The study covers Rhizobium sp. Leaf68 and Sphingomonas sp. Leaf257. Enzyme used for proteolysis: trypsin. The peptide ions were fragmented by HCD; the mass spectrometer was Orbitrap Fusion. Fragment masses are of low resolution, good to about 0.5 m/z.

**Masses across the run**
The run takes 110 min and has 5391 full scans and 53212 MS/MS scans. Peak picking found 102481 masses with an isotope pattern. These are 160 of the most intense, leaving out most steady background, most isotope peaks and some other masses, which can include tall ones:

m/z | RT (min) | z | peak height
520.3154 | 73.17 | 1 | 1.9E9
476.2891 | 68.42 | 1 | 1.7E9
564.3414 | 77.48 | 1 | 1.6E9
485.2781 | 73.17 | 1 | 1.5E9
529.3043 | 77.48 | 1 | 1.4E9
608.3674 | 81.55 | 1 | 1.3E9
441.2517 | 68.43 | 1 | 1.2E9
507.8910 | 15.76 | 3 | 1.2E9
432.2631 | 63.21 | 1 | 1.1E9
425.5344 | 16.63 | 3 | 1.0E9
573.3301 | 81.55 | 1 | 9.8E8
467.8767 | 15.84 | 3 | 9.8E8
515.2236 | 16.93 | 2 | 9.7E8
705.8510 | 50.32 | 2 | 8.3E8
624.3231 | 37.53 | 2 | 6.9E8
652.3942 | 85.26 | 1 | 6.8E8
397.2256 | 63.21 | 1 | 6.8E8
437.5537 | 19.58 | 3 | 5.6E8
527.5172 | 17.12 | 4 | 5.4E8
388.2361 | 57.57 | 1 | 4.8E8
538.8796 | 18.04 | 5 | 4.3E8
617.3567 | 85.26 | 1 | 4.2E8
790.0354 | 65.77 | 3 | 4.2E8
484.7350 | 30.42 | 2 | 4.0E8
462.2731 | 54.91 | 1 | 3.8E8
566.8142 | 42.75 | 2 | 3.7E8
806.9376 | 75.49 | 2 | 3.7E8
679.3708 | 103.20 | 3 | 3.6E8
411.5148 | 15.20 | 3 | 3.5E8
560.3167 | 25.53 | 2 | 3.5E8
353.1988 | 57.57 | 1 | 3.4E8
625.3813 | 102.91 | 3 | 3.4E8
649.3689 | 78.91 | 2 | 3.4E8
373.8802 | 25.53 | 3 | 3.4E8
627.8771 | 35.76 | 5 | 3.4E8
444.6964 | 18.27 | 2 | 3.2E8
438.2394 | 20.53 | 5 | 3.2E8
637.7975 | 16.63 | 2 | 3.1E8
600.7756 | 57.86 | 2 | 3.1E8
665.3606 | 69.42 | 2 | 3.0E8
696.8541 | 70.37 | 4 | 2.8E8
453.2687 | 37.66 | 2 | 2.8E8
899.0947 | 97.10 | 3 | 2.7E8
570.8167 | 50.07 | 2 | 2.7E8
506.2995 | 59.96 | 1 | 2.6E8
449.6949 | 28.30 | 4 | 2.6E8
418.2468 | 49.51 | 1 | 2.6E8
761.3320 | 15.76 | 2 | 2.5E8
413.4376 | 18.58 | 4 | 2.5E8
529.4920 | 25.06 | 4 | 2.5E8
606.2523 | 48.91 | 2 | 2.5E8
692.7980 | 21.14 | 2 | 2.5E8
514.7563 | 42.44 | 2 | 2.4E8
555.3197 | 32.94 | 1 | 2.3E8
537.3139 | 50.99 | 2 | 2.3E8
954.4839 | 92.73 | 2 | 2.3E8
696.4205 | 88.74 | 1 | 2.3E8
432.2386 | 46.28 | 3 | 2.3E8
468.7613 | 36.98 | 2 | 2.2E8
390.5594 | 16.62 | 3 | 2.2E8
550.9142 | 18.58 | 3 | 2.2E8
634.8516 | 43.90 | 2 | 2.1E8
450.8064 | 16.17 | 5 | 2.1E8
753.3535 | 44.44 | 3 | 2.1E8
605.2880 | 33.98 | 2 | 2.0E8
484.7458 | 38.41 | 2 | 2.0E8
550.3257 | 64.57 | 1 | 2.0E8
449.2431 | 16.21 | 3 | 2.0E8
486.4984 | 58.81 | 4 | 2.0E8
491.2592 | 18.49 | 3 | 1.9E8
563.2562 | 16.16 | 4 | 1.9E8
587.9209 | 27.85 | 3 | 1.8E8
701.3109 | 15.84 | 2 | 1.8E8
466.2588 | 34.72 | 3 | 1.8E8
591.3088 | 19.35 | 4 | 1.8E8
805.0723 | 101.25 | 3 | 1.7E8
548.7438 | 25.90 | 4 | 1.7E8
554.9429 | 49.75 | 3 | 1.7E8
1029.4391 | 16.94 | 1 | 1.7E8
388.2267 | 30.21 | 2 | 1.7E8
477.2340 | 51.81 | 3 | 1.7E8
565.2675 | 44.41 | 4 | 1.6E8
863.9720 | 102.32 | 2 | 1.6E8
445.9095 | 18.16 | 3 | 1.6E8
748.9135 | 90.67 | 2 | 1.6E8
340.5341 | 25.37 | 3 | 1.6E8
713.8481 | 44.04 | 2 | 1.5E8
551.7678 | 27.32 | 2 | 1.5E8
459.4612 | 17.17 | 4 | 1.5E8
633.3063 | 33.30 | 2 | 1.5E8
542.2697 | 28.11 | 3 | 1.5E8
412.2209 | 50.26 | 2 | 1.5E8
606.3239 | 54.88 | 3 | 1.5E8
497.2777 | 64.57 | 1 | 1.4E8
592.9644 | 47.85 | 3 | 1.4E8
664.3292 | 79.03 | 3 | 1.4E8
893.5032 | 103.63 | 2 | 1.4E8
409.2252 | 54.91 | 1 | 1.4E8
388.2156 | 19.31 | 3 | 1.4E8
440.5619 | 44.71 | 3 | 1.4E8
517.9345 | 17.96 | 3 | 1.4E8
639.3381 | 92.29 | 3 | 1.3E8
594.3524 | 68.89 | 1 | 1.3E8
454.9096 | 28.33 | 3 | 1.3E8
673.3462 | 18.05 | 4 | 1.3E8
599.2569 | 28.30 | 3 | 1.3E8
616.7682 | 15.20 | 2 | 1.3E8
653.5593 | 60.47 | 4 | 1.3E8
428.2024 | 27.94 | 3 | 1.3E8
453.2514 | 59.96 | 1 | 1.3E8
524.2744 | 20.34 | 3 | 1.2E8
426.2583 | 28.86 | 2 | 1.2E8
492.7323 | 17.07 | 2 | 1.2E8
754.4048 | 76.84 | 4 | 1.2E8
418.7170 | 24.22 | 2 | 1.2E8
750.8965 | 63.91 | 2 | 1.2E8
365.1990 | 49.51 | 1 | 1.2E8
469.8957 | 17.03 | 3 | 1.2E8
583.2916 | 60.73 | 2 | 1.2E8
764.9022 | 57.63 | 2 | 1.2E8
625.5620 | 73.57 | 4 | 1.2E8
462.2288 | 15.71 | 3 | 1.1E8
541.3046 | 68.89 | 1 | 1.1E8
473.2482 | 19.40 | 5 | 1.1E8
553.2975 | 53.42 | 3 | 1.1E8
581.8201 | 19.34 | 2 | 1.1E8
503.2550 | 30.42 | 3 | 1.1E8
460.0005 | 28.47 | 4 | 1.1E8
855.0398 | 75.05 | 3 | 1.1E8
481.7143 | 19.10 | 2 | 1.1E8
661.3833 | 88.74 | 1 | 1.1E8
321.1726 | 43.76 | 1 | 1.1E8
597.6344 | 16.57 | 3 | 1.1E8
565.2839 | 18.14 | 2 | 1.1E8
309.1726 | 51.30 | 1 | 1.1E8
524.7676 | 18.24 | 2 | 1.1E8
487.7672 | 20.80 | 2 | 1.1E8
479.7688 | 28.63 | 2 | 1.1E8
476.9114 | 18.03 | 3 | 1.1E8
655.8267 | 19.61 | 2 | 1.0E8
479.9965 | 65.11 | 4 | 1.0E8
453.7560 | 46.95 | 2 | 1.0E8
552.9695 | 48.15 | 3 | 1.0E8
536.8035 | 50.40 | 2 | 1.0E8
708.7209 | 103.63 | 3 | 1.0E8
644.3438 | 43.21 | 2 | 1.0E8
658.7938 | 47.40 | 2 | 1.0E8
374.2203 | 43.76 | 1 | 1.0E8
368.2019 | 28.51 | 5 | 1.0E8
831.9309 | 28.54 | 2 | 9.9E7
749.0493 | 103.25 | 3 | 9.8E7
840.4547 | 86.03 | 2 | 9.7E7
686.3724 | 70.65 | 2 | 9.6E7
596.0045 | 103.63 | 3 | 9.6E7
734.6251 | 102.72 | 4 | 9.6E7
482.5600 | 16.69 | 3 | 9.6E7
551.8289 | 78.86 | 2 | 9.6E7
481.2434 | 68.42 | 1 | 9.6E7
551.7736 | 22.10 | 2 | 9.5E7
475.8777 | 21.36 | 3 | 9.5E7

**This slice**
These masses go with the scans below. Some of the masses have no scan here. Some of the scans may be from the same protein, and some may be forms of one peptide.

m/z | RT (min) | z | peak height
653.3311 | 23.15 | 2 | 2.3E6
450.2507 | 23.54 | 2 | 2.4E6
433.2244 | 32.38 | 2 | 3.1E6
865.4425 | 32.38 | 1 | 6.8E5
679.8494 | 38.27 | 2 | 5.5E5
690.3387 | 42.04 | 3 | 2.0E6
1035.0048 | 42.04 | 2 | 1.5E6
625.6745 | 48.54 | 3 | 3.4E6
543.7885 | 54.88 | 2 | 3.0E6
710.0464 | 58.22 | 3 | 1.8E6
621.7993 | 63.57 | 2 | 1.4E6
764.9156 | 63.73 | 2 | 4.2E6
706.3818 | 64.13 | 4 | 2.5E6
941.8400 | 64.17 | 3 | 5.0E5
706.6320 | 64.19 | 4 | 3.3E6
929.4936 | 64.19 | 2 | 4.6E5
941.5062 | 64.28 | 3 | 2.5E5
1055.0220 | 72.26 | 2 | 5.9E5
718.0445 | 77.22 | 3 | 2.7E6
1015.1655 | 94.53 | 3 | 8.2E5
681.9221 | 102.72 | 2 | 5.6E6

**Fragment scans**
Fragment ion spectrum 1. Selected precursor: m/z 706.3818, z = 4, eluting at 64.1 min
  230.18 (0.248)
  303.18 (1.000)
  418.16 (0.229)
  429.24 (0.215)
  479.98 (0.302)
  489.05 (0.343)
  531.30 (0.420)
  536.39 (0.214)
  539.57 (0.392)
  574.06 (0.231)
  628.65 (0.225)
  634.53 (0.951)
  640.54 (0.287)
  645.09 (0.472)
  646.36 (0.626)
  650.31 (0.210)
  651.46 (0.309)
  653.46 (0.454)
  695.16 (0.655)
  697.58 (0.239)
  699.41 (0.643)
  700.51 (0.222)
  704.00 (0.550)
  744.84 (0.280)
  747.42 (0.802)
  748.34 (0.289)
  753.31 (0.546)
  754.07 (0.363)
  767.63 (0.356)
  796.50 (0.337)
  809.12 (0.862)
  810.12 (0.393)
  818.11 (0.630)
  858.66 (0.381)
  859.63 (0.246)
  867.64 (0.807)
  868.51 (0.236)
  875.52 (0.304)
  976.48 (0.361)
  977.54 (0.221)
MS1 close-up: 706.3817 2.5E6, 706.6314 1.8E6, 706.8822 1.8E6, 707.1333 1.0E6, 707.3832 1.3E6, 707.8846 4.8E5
Best candidate: LDPNVRKPTAIVNDTVLTQTDIDQR
Estimated confidence: confident
Also possible: -
From: Peptidylprolyl isomerase (N4G62_01170, A0ABU5LL27, Sphingomonas sanguinis)
Annotated peaks: 303.18 y2, 418.16 y3, 531.30 y4, 646.36 y5, 650.31 b18^3, 747.42 y6, 748.34 y6 13C, 767.63 b14^2, 818.11 b15^2, 867.64 b16^2, 875.52 y7, 976.48 y8, 977.54 y8 13C

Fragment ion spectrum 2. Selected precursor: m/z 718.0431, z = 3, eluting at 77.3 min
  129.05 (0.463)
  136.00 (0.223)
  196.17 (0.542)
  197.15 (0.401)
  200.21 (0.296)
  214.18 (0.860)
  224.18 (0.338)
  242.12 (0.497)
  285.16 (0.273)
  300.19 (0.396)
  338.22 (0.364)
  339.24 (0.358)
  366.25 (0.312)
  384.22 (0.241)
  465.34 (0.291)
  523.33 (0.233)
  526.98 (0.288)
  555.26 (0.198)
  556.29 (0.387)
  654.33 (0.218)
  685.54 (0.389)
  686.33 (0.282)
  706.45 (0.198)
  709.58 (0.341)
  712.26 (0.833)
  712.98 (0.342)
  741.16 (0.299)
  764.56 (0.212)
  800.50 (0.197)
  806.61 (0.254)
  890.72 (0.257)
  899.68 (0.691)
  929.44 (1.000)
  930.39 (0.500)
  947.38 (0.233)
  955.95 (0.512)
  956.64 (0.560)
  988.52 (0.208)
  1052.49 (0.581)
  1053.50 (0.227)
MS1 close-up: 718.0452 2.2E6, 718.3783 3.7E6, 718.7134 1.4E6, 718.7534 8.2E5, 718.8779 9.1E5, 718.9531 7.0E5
Best candidate: QIIGEIQKGQQPFEYFAR
Estimated confidence: fairly confident
Also possible: -
From: Peptidylprolyl isomerase (N4G62_01170, A0ABU5LL27, Sphingomonas sanguinis)
Annotated peaks: 136.00 Y immonium, 214.18 a2, 224.18 b2-18, 242.12 b2, 384.22 a4, 465.34 y7^2, 523.33 b5-18, 556.29 y4, 654.33 b6, 685.54 y5 or y11^2, 712.26 precursor-18^3, 764.56 b7-18, 806.61 y13^2, 890.72 y15-18^2, 899.68 y15^2, 929.44 y7, 930.39 y7 13C, 955.95 y16^2

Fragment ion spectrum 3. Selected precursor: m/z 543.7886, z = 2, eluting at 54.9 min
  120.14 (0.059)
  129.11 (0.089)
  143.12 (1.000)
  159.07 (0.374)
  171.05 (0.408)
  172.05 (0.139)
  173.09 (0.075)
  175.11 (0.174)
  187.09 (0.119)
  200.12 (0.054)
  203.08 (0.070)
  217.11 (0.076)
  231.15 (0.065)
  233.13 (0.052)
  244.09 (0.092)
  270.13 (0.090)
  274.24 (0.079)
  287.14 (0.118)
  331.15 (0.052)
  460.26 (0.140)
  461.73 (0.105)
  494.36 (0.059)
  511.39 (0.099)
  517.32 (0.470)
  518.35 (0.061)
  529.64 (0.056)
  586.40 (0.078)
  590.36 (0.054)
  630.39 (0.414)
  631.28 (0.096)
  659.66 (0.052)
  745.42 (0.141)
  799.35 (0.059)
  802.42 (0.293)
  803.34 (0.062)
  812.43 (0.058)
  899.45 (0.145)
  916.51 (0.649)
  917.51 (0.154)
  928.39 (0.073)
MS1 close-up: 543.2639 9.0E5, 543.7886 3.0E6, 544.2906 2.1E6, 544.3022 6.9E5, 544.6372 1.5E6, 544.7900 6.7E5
Best candidate: AVNGDLGWVR
Estimated confidence: confident
Also possible: -
From: Peptidylprolyl isomerase (N4G62_01170, A0ABU5LL27, Sphingomonas sanguinis)
Annotated peaks: 143.12 a2, 159.07 W immonium, 171.05 b2, 175.11 y1, 274.24 y2, 460.26 y3, 517.32 y4, 518.35 y4 13C, 630.39 y5, 631.28 y5 13C, 745.42 y6, 802.42 y7, 803.34 y7 13C, 899.45 y8-17, 916.51 y8, 917.51 y8 13C

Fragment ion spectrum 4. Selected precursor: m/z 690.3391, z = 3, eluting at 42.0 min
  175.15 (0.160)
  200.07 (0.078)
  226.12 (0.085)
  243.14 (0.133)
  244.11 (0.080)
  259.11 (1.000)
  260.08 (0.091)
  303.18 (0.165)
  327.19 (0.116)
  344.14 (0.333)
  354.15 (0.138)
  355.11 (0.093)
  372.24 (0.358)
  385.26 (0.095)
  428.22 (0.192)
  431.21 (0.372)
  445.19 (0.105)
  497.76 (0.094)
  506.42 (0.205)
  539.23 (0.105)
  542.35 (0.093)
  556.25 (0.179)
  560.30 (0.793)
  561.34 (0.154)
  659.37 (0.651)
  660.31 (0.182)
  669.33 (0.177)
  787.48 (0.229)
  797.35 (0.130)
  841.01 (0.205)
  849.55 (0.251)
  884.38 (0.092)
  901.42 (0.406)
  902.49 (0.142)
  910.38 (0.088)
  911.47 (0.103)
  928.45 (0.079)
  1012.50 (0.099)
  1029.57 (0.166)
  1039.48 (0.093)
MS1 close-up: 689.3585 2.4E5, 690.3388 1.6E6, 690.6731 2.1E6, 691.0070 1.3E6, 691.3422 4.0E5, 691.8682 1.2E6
Best candidate: SGNLPTNDQIQNQVEQQR
Estimated confidence: confident
Also possible: -
From: Peptidylprolyl isomerase (N4G62_01170, A0ABU5LL27, Sphingomonas sanguinis)
Annotated peaks: 175.15 y1, 259.11 b3, 303.18 y2, 354.15 b4-18, 372.24 b4, 431.21 y3, 542.35 a6 or y4-18, 560.30 y4, 561.34 y4 13C, 659.37 y5, 660.31 y5 13C, 787.48 y6, 849.55 y14^2, 884.38 b16^2 or y7-17, 901.42 y7, 902.49 y7 13C, 910.38 b9-17, 1012.50 y8-17, 1029.57 y8

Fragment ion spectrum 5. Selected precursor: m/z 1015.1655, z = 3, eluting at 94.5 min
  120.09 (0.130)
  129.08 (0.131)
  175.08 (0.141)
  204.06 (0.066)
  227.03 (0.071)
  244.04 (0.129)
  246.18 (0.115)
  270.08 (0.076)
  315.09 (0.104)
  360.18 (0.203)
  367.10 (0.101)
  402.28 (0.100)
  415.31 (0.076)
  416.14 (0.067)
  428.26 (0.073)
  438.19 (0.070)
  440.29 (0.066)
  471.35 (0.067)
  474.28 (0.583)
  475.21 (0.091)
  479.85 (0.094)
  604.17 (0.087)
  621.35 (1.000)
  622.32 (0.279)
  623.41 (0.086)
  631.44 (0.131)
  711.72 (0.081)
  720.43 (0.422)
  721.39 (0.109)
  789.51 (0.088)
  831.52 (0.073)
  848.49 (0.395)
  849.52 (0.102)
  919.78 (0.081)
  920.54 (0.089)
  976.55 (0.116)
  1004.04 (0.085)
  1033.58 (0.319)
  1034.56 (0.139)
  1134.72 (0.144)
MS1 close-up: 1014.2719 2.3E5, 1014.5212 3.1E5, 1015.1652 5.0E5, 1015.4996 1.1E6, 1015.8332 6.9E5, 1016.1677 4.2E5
Best candidate: GTEEYNLKEIFLSANEATGQQVFNNAR
Estimated confidence: fairly confident
Also possible: -
From: Peptidylprolyl isomerase (N4G62_01170, A0ABU5LL27, Sphingomonas sanguinis)
Annotated peaks: 120.09 F immonium, 175.08 y1, 246.18 y2, 270.08 b3-18, 360.18 y3, 474.28 y4, 475.21 y4 13C, 621.35 y5, 622.32 y5 13C, 720.43 y6, 721.39 y6 13C, 789.51 b14-18^2 or b7-18, 831.52 y7-17, 848.49 y7, 849.52 y7 13C, 919.78 y24^3 or b16^2, 976.55 y8, 1033.58 y9, 1134.72 y10

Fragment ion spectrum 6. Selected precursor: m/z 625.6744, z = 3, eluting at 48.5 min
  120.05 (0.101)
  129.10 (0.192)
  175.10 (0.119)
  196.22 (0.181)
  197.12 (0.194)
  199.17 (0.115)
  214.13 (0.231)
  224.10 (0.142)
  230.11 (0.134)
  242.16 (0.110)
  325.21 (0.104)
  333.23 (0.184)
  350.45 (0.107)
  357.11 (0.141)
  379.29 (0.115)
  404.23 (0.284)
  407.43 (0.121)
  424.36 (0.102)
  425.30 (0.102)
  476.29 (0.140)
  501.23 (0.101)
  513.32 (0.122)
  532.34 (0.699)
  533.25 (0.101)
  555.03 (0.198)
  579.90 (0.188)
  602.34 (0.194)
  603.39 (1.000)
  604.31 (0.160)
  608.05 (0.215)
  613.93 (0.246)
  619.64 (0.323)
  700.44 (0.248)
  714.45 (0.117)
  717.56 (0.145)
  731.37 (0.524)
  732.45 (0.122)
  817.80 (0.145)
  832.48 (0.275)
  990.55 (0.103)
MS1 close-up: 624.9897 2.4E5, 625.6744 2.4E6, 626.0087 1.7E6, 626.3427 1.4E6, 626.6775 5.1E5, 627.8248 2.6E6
Best candidate: QLTVKFPAGTTQAQASAR
Estimated confidence: confident
Also possible: -
From: Peptidylprolyl isomerase (N4G62_01170, A0ABU5LL27, Sphingomonas sanguinis)
Annotated peaks: 120.05 F immonium, 175.10 y1, 214.13 a2, 224.10 b2-18, 242.16 b2, 325.21 b3-18, 333.23 y3, 404.23 y4, 424.36 b4-18, 513.32 b10-18^2, 532.34 y5, 533.25 y5 13C, 579.90 y12^2, 603.39 y6, 604.31 y6 13C, 619.64 precursor-18^3, 700.44 b6-17, 717.56 y14^2 or b6, 731.37 y7, 732.45 y7 13C, 817.80 y16^2, 832.48 y8, 990.55 y10

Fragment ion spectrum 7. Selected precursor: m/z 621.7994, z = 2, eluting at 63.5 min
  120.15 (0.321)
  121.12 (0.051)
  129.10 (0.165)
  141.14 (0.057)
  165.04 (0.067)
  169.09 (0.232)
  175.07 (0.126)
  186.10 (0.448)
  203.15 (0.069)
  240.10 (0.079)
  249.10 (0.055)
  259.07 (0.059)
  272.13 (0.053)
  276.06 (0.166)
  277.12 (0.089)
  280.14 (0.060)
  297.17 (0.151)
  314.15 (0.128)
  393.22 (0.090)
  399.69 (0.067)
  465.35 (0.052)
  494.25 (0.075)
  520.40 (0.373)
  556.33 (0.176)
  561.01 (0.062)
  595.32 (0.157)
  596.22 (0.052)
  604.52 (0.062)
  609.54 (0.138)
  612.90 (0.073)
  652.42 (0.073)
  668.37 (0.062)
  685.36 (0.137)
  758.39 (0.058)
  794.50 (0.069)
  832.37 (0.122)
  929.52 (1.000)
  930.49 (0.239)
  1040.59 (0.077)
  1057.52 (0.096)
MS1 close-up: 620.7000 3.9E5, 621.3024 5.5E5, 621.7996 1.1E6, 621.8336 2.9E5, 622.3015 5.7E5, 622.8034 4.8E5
Compared with scan 2, the neutral mass is about 909.52 Da lighter. Shared peaks include scan 2's y4, y7 and y7^2.
Best candidate: GQQPFEYFAR
Estimated confidence: confident
Also possible: -
From: Peptidylprolyl isomerase (N4G62_01170, A0ABU5LL27, Sphingomonas sanguinis)
Annotated peaks: 120.15 F immonium, 169.09 b2-17, 175.07 y1, 186.10 b2, 297.17 b3-17, 314.15 b3, 393.22 y3 or b4-18, 465.35 y7^2, 520.40 y8-18^2, 556.33 y4, 612.90 precursor-18^2, 668.37 y5-17, 685.36 y5, 832.37 y6, 929.52 y7, 930.49 y7 13C, 1057.52 y8

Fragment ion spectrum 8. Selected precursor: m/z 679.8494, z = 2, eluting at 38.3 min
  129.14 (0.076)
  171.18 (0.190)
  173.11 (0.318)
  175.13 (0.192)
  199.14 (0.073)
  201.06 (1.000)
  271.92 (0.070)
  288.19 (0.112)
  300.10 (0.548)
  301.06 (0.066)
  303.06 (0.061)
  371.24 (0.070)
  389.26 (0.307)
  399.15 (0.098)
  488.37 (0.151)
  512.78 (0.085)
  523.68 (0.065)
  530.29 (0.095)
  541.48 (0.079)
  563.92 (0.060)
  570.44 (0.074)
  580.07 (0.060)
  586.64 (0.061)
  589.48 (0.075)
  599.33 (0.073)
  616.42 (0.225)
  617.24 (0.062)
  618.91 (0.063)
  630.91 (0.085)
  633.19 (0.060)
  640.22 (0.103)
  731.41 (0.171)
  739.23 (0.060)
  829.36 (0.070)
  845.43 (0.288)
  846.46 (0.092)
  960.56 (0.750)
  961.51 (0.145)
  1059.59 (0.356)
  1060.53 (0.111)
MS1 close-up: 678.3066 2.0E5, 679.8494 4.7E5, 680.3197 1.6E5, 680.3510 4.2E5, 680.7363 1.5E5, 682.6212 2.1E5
Best candidate: AEVVDNDQVTIR
Estimated confidence: confident
Also possible: -
From: Peptidylprolyl isomerase (N4G62_01170, A0ABU5LL27, Sphingomonas sanguinis)
Annotated peaks: 173.11 a2, 175.13 y1, 201.06 b2, 288.19 y2, 300.10 b3, 389.26 y3, 399.15 b4, 488.37 y4, 530.29 y9^2, 580.07 y10^2, 599.33 y5-17, 616.42 y5, 617.24 y5 13C, 731.41 y6, 845.43 y7, 846.46 y7 13C, 960.56 y8, 961.51 y8 13C, 1059.59 y9, 1060.53 y9 13C

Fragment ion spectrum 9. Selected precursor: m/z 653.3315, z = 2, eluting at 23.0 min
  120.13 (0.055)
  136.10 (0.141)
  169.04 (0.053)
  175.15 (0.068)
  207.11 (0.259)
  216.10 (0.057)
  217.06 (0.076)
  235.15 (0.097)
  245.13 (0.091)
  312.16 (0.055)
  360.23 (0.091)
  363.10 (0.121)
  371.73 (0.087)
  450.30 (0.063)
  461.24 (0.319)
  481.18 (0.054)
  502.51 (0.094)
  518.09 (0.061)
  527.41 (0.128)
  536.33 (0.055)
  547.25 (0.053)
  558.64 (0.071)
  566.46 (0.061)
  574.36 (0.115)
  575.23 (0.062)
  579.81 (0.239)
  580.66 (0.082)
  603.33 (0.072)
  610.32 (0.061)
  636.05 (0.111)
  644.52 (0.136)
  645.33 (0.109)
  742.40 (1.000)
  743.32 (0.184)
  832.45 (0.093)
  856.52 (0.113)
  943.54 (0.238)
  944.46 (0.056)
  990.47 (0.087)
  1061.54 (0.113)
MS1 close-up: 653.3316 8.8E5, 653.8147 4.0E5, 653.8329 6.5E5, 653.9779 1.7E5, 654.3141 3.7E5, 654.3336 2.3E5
Against scan 6, the neutral mass is about 569.35 Da lighter. Recurring here: that scan's y1, y6, y8, y10 and y12^2.
Best candidate: FPAGTTQAQASAR
Estimated confidence: confident
Also possible: -
From: Peptidylprolyl isomerase (N4G62_01170, A0ABU5LL27, Sphingomonas sanguinis)
Annotated peaks: 175.15 y1, 217.06 a2, 245.13 b2, 547.25 a6, 579.81 y12^2, 603.33 y6, 644.52 precursor-18^2, 832.45 y8, 990.47 y10, 1061.54 y11

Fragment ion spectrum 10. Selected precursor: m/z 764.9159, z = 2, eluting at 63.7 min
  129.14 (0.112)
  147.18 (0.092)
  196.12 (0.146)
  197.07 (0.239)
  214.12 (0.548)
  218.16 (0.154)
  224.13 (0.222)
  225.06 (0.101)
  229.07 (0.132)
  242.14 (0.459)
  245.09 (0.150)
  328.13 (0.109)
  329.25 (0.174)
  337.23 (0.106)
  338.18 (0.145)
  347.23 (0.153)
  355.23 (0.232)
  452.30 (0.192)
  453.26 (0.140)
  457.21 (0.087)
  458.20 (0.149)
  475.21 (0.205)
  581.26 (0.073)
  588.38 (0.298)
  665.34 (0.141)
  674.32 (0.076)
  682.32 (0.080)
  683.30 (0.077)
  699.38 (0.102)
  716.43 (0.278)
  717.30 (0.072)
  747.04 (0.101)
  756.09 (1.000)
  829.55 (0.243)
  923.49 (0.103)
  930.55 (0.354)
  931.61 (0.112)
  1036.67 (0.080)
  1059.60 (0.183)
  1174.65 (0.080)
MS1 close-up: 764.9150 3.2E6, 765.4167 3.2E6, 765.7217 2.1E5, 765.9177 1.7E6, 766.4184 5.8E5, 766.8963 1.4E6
Best candidate: QLIDETLQIQEAK
Estimated confidence: confident
Also possible: -
From: Peptidylprolyl isomerase (N4G62_01170, A0ABU5LL27, Sphingomonas sanguinis)
Annotated peaks: 129.14 y1-18, 147.18 y1, 214.12 a2, 218.16 y2, 224.13 b2-18, 242.14 b2, 329.25 y3-18, 337.23 b3-18, 338.18 b3-17, 347.23 y3, 355.23 b3, 452.30 b4-18, 458.20 y4-17, 475.21 y4, 581.26 b5-18, 588.38 y5, 682.32 b6-18, 699.38 y6-17, 716.43 y6, 717.30 y6 13C, 756.09 precursor-18^2, 829.55 y7, 923.49 b8-18, 930.55 y8, 931.61 y8 13C, 1036.67 b9-18, 1059.60 y9, 1174.65 y10

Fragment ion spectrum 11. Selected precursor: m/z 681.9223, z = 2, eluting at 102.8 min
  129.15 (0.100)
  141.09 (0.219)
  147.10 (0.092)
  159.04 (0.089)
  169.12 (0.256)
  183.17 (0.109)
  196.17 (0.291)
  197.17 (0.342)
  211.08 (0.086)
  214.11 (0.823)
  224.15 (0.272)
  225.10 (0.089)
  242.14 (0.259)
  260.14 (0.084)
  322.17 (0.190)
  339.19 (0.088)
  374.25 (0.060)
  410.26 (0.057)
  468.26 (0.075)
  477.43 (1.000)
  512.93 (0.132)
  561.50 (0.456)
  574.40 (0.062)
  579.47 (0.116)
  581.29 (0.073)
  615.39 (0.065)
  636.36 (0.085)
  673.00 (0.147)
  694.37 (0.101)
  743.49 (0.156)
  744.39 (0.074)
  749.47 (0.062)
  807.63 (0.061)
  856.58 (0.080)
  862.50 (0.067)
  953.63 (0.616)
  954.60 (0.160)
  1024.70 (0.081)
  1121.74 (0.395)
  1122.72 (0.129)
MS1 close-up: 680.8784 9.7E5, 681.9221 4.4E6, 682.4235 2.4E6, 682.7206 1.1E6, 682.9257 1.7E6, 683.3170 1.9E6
Best candidate: QLPAPLQEILLK
Estimated confidence: confident
Also possible: -
From: Peptidylprolyl isomerase (N4G62_01170, A0ABU5LL27, Sphingomonas sanguinis)
Annotated peaks: 129.15 y1-18, 147.10 y1, 214.11 a2, 224.15 b2-18, 242.14 b2, 260.14 y2, 322.17 b3-17, 339.19 b3, 410.26 b4, 477.43 y8^2, 512.93 y9^2, 561.50 y10^2, 615.39 y5, 673.00 precursor-18^2, 743.49 y6, 744.39 y6 13C, 856.58 y7, 953.63 y8, 954.60 y8 13C, 1024.70 y9, 1121.74 y10, 1122.72 y10 13C

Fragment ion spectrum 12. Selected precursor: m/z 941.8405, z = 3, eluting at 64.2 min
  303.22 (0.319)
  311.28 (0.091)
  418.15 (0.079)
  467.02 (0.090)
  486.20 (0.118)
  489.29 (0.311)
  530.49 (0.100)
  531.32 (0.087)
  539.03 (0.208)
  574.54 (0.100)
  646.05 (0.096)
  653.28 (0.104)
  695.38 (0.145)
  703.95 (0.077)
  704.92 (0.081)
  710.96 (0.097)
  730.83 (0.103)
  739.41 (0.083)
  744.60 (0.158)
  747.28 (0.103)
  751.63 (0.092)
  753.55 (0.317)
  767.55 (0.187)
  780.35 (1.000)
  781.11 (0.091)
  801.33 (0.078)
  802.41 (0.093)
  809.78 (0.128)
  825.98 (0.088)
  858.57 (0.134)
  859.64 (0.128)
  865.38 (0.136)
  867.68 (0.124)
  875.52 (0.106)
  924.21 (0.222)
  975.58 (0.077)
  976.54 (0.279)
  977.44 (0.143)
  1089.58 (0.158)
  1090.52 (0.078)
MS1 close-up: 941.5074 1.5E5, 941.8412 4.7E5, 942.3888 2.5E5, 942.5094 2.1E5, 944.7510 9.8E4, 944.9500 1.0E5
Best candidate: LDPNVRKPTAIVNDTVLTQTDIDQR picked at isotope +1
Estimated confidence: confident
Also possible: -
From: Peptidylprolyl isomerase (N4G62_01170, A0ABU5LL27, Sphingomonas sanguinis)
Annotated peaks: 303.22 y2, 418.15 y3, 531.32 y4, 653.28 b12^2, 695.38 b6, 747.28 y6, 767.55 b14^2, 858.57 b16-18^2, 867.68 b16^2, 875.52 y7, 924.21 b17^2, 976.54 y8, 977.44 y8 13C, 1089.58 y9, 1090.52 y9 13C

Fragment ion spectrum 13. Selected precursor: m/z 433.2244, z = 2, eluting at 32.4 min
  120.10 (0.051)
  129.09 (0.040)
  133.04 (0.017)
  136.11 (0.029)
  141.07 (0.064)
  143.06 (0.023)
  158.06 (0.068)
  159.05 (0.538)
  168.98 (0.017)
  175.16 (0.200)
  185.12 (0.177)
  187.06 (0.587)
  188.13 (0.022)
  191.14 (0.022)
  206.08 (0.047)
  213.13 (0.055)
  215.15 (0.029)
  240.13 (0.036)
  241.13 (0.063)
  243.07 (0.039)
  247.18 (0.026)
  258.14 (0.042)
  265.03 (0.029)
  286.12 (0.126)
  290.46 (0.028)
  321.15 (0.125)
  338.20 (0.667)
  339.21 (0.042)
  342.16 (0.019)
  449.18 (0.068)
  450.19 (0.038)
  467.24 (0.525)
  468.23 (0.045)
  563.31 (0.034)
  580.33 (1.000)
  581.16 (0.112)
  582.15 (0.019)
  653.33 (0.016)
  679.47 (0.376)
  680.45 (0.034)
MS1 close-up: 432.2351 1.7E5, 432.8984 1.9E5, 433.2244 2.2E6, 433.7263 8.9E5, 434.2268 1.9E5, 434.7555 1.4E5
Best candidate: DAVIEYR
Estimated confidence: confident
Also possible: -
From: Peptidylprolyl isomerase (N4G62_01170, A0ABU5LL27, Sphingomonas sanguinis)
Annotated peaks: 136.11 Y immonium, 158.06 y1-17, 159.05 a2, 175.16 y1, 187.06 b2, 258.14 a3, 286.12 b3, 321.15 y2-17, 338.20 y2, 449.18 y3-18, 467.24 y3, 468.23 y3 13C, 563.31 y4-17, 580.33 y4, 581.16 y4 13C, 679.47 y5, 680.45 y5 13C

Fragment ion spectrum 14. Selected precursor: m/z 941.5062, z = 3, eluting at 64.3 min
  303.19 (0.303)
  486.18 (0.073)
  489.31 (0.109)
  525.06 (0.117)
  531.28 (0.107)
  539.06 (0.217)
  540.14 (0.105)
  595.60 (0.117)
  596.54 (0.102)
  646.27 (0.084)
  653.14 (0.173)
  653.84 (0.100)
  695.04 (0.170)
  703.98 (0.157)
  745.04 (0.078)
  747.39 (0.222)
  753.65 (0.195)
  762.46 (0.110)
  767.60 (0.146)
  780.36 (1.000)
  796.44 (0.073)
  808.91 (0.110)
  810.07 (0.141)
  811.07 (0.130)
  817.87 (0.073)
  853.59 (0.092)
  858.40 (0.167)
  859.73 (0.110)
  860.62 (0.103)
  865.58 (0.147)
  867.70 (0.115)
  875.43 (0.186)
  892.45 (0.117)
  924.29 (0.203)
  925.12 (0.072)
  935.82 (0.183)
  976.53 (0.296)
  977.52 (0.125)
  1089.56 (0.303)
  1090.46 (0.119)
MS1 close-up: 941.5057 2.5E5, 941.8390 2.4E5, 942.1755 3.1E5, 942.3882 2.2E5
Same neutral mass as scan 1, at another charge and at about the same time. Shared peaks include that scan's b15^2, b16^2, y2, y4, y5, y6, y7 and y8.
Best candidate: LDPNVRKPTAIVNDTVLTQTDIDQR
Estimated confidence: confident
Also possible: -
From: Peptidylprolyl isomerase (N4G62_01170, A0ABU5LL27, Sphingomonas sanguinis)
Annotated peaks: 303.19 y2, 531.28 y4, 646.27 y5, 653.14 b12^2, 747.39 y6, 767.60 b14^2, 817.87 b15^2, 858.40 y7-17 or b16-18^2, 867.70 b16^2, 875.43 y7, 892.45 y16-18^2 or a8, 924.29 b17^2, 935.82 precursor-18^3, 976.53 y8, 977.52 y8 13C, 1089.56 y9, 1090.46 y9 13C

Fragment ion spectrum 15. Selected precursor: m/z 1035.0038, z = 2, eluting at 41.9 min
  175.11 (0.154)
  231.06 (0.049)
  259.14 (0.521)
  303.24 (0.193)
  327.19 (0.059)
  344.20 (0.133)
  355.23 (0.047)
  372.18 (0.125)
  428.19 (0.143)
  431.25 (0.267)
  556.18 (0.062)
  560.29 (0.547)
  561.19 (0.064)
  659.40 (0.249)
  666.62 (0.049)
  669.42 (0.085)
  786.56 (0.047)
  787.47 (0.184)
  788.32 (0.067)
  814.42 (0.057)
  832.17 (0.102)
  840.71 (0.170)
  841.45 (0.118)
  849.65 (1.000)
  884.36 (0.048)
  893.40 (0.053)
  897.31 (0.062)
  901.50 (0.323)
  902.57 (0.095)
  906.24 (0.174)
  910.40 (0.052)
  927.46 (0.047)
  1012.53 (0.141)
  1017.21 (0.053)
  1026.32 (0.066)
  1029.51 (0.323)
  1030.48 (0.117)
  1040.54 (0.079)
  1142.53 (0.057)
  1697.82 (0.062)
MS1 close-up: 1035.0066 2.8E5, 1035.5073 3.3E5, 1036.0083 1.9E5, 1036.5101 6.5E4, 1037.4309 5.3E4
The same neutral mass as scan 4, at another charge and at about the same time. Shared peaks include that scan's y2, y3, y4, y5, y6, y7, y8 and y14^2.
Best candidate: SGNLPTNDQIQNQVEQQR
Estimated confidence: confident
Also possible: -
From: Peptidylprolyl isomerase (N4G62_01170, A0ABU5LL27, Sphingomonas sanguinis)
Annotated peaks: 175.11 y1, 231.06 a3, 259.14 b3, 303.24 y2, 344.20 a4, 355.23 b4-17, 372.18 b4, 431.25 y3, 560.29 y4, 561.19 y4 13C, 659.40 y5, 787.47 y6, 788.32 y6 13C, 840.71 y14-18^2, 849.65 y14^2, 884.36 y7-17, 901.50 y7, 902.57 y7 13C, 906.24 y15^2, 910.40 b9-17, 927.46 b9, 1012.53 y8-17 or a10, 1029.51 y8, 1030.48 y8 13C, 1040.54 b10, 1142.53 y9, 1697.82 y14

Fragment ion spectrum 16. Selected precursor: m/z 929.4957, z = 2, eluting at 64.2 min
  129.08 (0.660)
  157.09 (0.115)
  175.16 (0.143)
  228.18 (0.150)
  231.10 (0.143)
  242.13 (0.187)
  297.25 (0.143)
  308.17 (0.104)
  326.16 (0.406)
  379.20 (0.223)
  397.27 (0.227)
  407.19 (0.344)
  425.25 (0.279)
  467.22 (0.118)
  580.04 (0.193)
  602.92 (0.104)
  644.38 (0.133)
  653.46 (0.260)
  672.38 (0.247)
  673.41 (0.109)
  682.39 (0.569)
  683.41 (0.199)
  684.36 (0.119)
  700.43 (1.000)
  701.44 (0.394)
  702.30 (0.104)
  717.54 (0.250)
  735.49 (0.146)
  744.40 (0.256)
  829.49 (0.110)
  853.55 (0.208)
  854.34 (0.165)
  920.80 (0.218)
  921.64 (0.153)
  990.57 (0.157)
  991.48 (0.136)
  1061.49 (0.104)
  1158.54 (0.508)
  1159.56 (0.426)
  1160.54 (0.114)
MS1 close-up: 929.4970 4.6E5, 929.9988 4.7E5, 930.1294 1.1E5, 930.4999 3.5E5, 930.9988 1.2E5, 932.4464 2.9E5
Compared with scan 6, the neutral mass is about 17.02 Da lighter. Shared peaks include that scan's y1, y10 and y12^2.
Best candidate: (pyro)-QLTVKFPAGTTQAQASAR
Estimated confidence: confident
Also possible: -
From: Peptidylprolyl isomerase (N4G62_01170, A0ABU5LL27, Sphingomonas sanguinis)
Annotated peaks: 157.09 y1-18, 175.16 y1, 228.18 y2-18, 308.17 b3-18, 326.16 b3, 397.27 a4, 407.19 b4-18, 425.25 b4, 467.22 y9^2, 580.04 y12^2, 644.38 y13-18^2, 653.46 y13^2, 672.38 a6, 682.39 b6-18, 700.43 b6, 701.44 b6 13C, 717.54 y14^2, 920.80 precursor-18^2, 990.57 y10, 1061.49 y11, 1158.54 y12, 1159.56 y12 13C

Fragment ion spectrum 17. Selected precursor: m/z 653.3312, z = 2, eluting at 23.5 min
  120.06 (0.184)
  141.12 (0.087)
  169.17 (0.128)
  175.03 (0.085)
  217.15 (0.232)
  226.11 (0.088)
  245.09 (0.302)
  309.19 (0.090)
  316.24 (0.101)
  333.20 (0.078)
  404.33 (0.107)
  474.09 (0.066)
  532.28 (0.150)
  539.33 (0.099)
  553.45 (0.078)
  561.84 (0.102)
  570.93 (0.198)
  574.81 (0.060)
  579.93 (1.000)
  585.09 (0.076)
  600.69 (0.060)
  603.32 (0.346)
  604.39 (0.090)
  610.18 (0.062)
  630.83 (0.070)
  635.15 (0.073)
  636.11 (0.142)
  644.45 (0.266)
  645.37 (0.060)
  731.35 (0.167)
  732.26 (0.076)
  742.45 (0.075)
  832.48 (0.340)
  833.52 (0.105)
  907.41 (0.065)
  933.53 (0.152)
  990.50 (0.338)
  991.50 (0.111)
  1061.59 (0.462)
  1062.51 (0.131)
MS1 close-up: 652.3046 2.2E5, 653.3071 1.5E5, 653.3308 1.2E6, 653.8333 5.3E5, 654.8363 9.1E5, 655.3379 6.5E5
The same precursor as scan 9 and at about the same time. Recurring here: that scan's b2, y1, y6, y8, y10, y11 and y12^2.
Best candidate: FPAGTTQAQASAR
Estimated confidence: confident
Also possible: -
From: Peptidylprolyl isomerase (N4G62_01170, A0ABU5LL27, Sphingomonas sanguinis)
Annotated peaks: 175.03 y1, 217.15 a2, 245.09 b2, 316.24 b3, 333.20 y3, 404.33 y4, 532.28 y5, 570.93 y12-18^2, 579.93 y12^2, 603.32 y6, 604.39 y6 13C, 644.45 precursor-18^2, 731.35 y7, 732.26 y7 13C, 832.48 y8, 833.52 y8 13C, 933.53 y9, 990.50 y10, 991.50 y10 13C, 1061.59 y11, 1062.51 y11 13C

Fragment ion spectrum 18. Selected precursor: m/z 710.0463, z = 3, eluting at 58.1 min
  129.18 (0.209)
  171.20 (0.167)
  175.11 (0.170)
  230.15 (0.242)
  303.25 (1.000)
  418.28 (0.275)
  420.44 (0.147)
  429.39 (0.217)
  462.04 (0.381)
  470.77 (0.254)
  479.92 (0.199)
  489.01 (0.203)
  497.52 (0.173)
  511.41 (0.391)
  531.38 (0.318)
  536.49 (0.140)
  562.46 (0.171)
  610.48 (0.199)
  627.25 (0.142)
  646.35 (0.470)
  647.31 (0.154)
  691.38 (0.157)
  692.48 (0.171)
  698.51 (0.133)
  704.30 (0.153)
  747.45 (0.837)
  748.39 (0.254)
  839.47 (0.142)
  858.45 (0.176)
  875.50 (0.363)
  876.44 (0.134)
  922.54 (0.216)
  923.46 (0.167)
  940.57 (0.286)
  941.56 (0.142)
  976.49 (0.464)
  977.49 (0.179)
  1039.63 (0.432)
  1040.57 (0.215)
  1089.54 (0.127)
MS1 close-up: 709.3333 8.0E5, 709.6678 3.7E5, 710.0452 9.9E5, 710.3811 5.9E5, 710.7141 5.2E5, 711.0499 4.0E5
Against scan 14, the neutral mass is about 694.38 Da lighter. Recurring here: scan 14's y2, y4, y5, y6, y7, y8 and y9. Moved by the same mass, divided by the ion's charge: scan 14's b14^2 to 420.44 (b8^2 here), b15^2 to 470.77 (b9^2 here).
Best candidate: KPTAIVNDTVLTQTDIDQR
Estimated confidence: confident
Also possible: -
From: Peptidylprolyl isomerase (N4G62_01170, A0ABU5LL27, Sphingomonas sanguinis)
Annotated peaks: 175.11 y1, 303.25 y2, 418.28 y3, 420.44 b8^2, 462.04 b9-18^2, 470.77 b9^2, 489.01 y8^2, 511.41 b5, 531.38 y4, 536.49 y9-18^2, 610.48 b6, 627.25 b12^2, 646.35 y5, 647.31 y5 13C, 691.38 b13^2, 704.30 precursor-18^3, 747.45 y6, 748.39 y6 13C, 839.47 b8, 858.45 y7-17, 875.50 y7, 876.44 y7 13C, 922.54 b9-18, 940.57 b9, 941.56 b9 13C, 976.49 y8, 1039.63 b10, 1040.57 b10 13C, 1089.54 y9

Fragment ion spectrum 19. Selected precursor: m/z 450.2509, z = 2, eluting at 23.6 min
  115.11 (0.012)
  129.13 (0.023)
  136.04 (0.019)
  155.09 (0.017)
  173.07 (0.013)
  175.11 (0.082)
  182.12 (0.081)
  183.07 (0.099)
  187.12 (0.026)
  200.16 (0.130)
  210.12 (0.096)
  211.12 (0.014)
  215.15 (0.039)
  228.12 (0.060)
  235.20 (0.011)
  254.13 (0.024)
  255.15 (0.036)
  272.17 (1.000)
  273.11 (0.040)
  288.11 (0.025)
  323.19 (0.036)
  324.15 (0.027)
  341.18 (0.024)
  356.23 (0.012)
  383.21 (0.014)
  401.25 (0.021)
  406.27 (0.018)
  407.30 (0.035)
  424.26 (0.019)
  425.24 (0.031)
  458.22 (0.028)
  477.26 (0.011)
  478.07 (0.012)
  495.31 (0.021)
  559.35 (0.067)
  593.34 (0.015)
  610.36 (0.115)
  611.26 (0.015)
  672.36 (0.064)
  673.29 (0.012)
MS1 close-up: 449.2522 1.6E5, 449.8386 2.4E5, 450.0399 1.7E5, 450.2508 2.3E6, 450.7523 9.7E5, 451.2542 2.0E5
Best candidate: QVLTADPR
Estimated confidence: confident
Also possible: -
From: Peptidylprolyl isomerase (N4G62_01170, A0ABU5LL27, Sphingomonas sanguinis)
Annotated peaks: 175.11 y1, 200.16 a2, 210.12 b2-18, 228.12 b2, 254.13 y2-18, 255.15 y2-17, 272.17 y2, 323.19 b3-18, 341.18 b3, 425.24 b4-17, 458.22 y4, 495.31 b5-18, 559.35 y5, 610.36 b6-18, 672.36 y6, 673.29 y6 13C

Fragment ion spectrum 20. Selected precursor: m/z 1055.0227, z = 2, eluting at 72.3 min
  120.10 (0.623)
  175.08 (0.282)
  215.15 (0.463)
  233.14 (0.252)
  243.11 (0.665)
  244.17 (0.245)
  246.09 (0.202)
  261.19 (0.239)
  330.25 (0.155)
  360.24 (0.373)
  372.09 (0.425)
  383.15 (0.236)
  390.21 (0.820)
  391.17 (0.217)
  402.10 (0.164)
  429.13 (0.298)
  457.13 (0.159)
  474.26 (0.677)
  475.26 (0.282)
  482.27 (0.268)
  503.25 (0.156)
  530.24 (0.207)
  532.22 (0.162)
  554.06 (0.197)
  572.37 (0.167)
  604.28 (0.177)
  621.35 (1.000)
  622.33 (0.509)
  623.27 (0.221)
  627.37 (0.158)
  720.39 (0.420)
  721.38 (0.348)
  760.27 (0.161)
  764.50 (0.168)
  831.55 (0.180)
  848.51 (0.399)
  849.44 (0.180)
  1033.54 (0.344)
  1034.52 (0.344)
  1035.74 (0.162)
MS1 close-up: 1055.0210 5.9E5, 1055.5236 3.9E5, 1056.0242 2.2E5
Against scan 5, this peptide measures about 934.44 Da lighter. Shared peaks include that scan's y1, y2, y3, y4, y5, y6, y7 and y9.
Best candidate: EIFLSANEATGQQVFNNAR
Estimated confidence: confident
Also possible: -
From: Peptidylprolyl isomerase (N4G62_01170, A0ABU5LL27, Sphingomonas sanguinis)
Annotated peaks: 120.10 F immonium, 175.08 y1, 215.15 a2, 243.11 b2, 246.09 y2, 360.24 y3, 390.21 b3, 391.17 b3 13C, 457.13 y4-17, 474.26 y4, 503.25 b4, 572.37 b5-18, 604.28 y5-17, 621.35 y5, 622.33 y5 13C, 720.39 y6, 848.51 y7, 849.44 y7 13C, 1033.54 y9

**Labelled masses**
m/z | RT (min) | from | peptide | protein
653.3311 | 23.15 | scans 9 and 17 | FPAGTTQAQASAR | Peptidylprolyl isomerase (A0ABU5LL27)
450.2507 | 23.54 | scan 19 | QVLTADPR | Peptidylprolyl isomerase (A0ABU5LL27)
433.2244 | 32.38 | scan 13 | DAVIEYR | Peptidylprolyl isomerase (A0ABU5LL27)
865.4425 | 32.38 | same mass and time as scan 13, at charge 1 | DAVIEYR | Peptidylprolyl isomerase (A0ABU5LL27)
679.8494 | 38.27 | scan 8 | AEVVDNDQVTIR | Peptidylprolyl isomerase (A0ABU5LL27)
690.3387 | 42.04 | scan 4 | SGNLPTNDQIQNQVEQQR | Peptidylprolyl isomerase (A0ABU5LL27)
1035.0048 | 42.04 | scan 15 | SGNLPTNDQIQNQVEQQR | Peptidylprolyl isomerase (A0ABU5LL27)
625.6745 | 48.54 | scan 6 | QLTVKFPAGTTQAQASAR | Peptidylprolyl isomerase (A0ABU5LL27)
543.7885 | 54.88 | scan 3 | AVNGDLGWVR | Peptidylprolyl isomerase (A0ABU5LL27)
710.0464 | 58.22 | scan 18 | KPTAIVNDTVLTQTDIDQR | Peptidylprolyl isomerase (A0ABU5LL27)
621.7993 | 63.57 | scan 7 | GQQPFEYFAR | Peptidylprolyl isomerase (A0ABU5LL27)
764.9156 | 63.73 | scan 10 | QLIDETLQIQEAK | Peptidylprolyl isomerase (A0ABU5LL27)
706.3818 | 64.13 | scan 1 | LDPNVRKPTAIVNDTVLTQTDIDQR | Peptidylprolyl isomerase (A0ABU5LL27)
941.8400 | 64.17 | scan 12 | LDPNVRKPTAIVNDTVLTQTDIDQR picked at isotope +1 | Peptidylprolyl isomerase (A0ABU5LL27)
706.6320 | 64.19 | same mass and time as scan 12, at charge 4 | LDPNVRKPTAIVNDTVLTQTDIDQR picked at isotope +1 | Peptidylprolyl isomerase (A0ABU5LL27)
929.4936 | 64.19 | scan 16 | (pyro)-QLTVKFPAGTTQAQASAR | Peptidylprolyl isomerase (A0ABU5LL27)
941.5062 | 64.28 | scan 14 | LDPNVRKPTAIVNDTVLTQTDIDQR | Peptidylprolyl isomerase (A0ABU5LL27)
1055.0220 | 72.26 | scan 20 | EIFLSANEATGQQVFNNAR | Peptidylprolyl isomerase (A0ABU5LL27)
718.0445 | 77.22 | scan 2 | QIIGEIQKGQQPFEYFAR | Peptidylprolyl isomerase (A0ABU5LL27)
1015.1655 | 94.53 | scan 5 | GTEEYNLKEIFLSANEATGQQVFNNAR | Peptidylprolyl isomerase (A0ABU5LL27)
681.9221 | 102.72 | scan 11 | QLPAPLQEILLK | Peptidylprolyl isomerase (A0ABU5LL27)

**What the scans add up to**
- Scans 1, 2, 3, 4, 5, 6, 7, 8, 9, 10, 11, 12, 13, 14, 15, 16, 17, 18, 19 and 20: 15 peptides of Peptidylprolyl isomerase (N4G62_01170, A0ABU5LL27, Sphingomonas sanguinis). These scans cover residues 61-85, 113-125, 209-253, 262-271, 311-318, 326-343, 369-392, 422-439 and 454-460 of its 460 residues.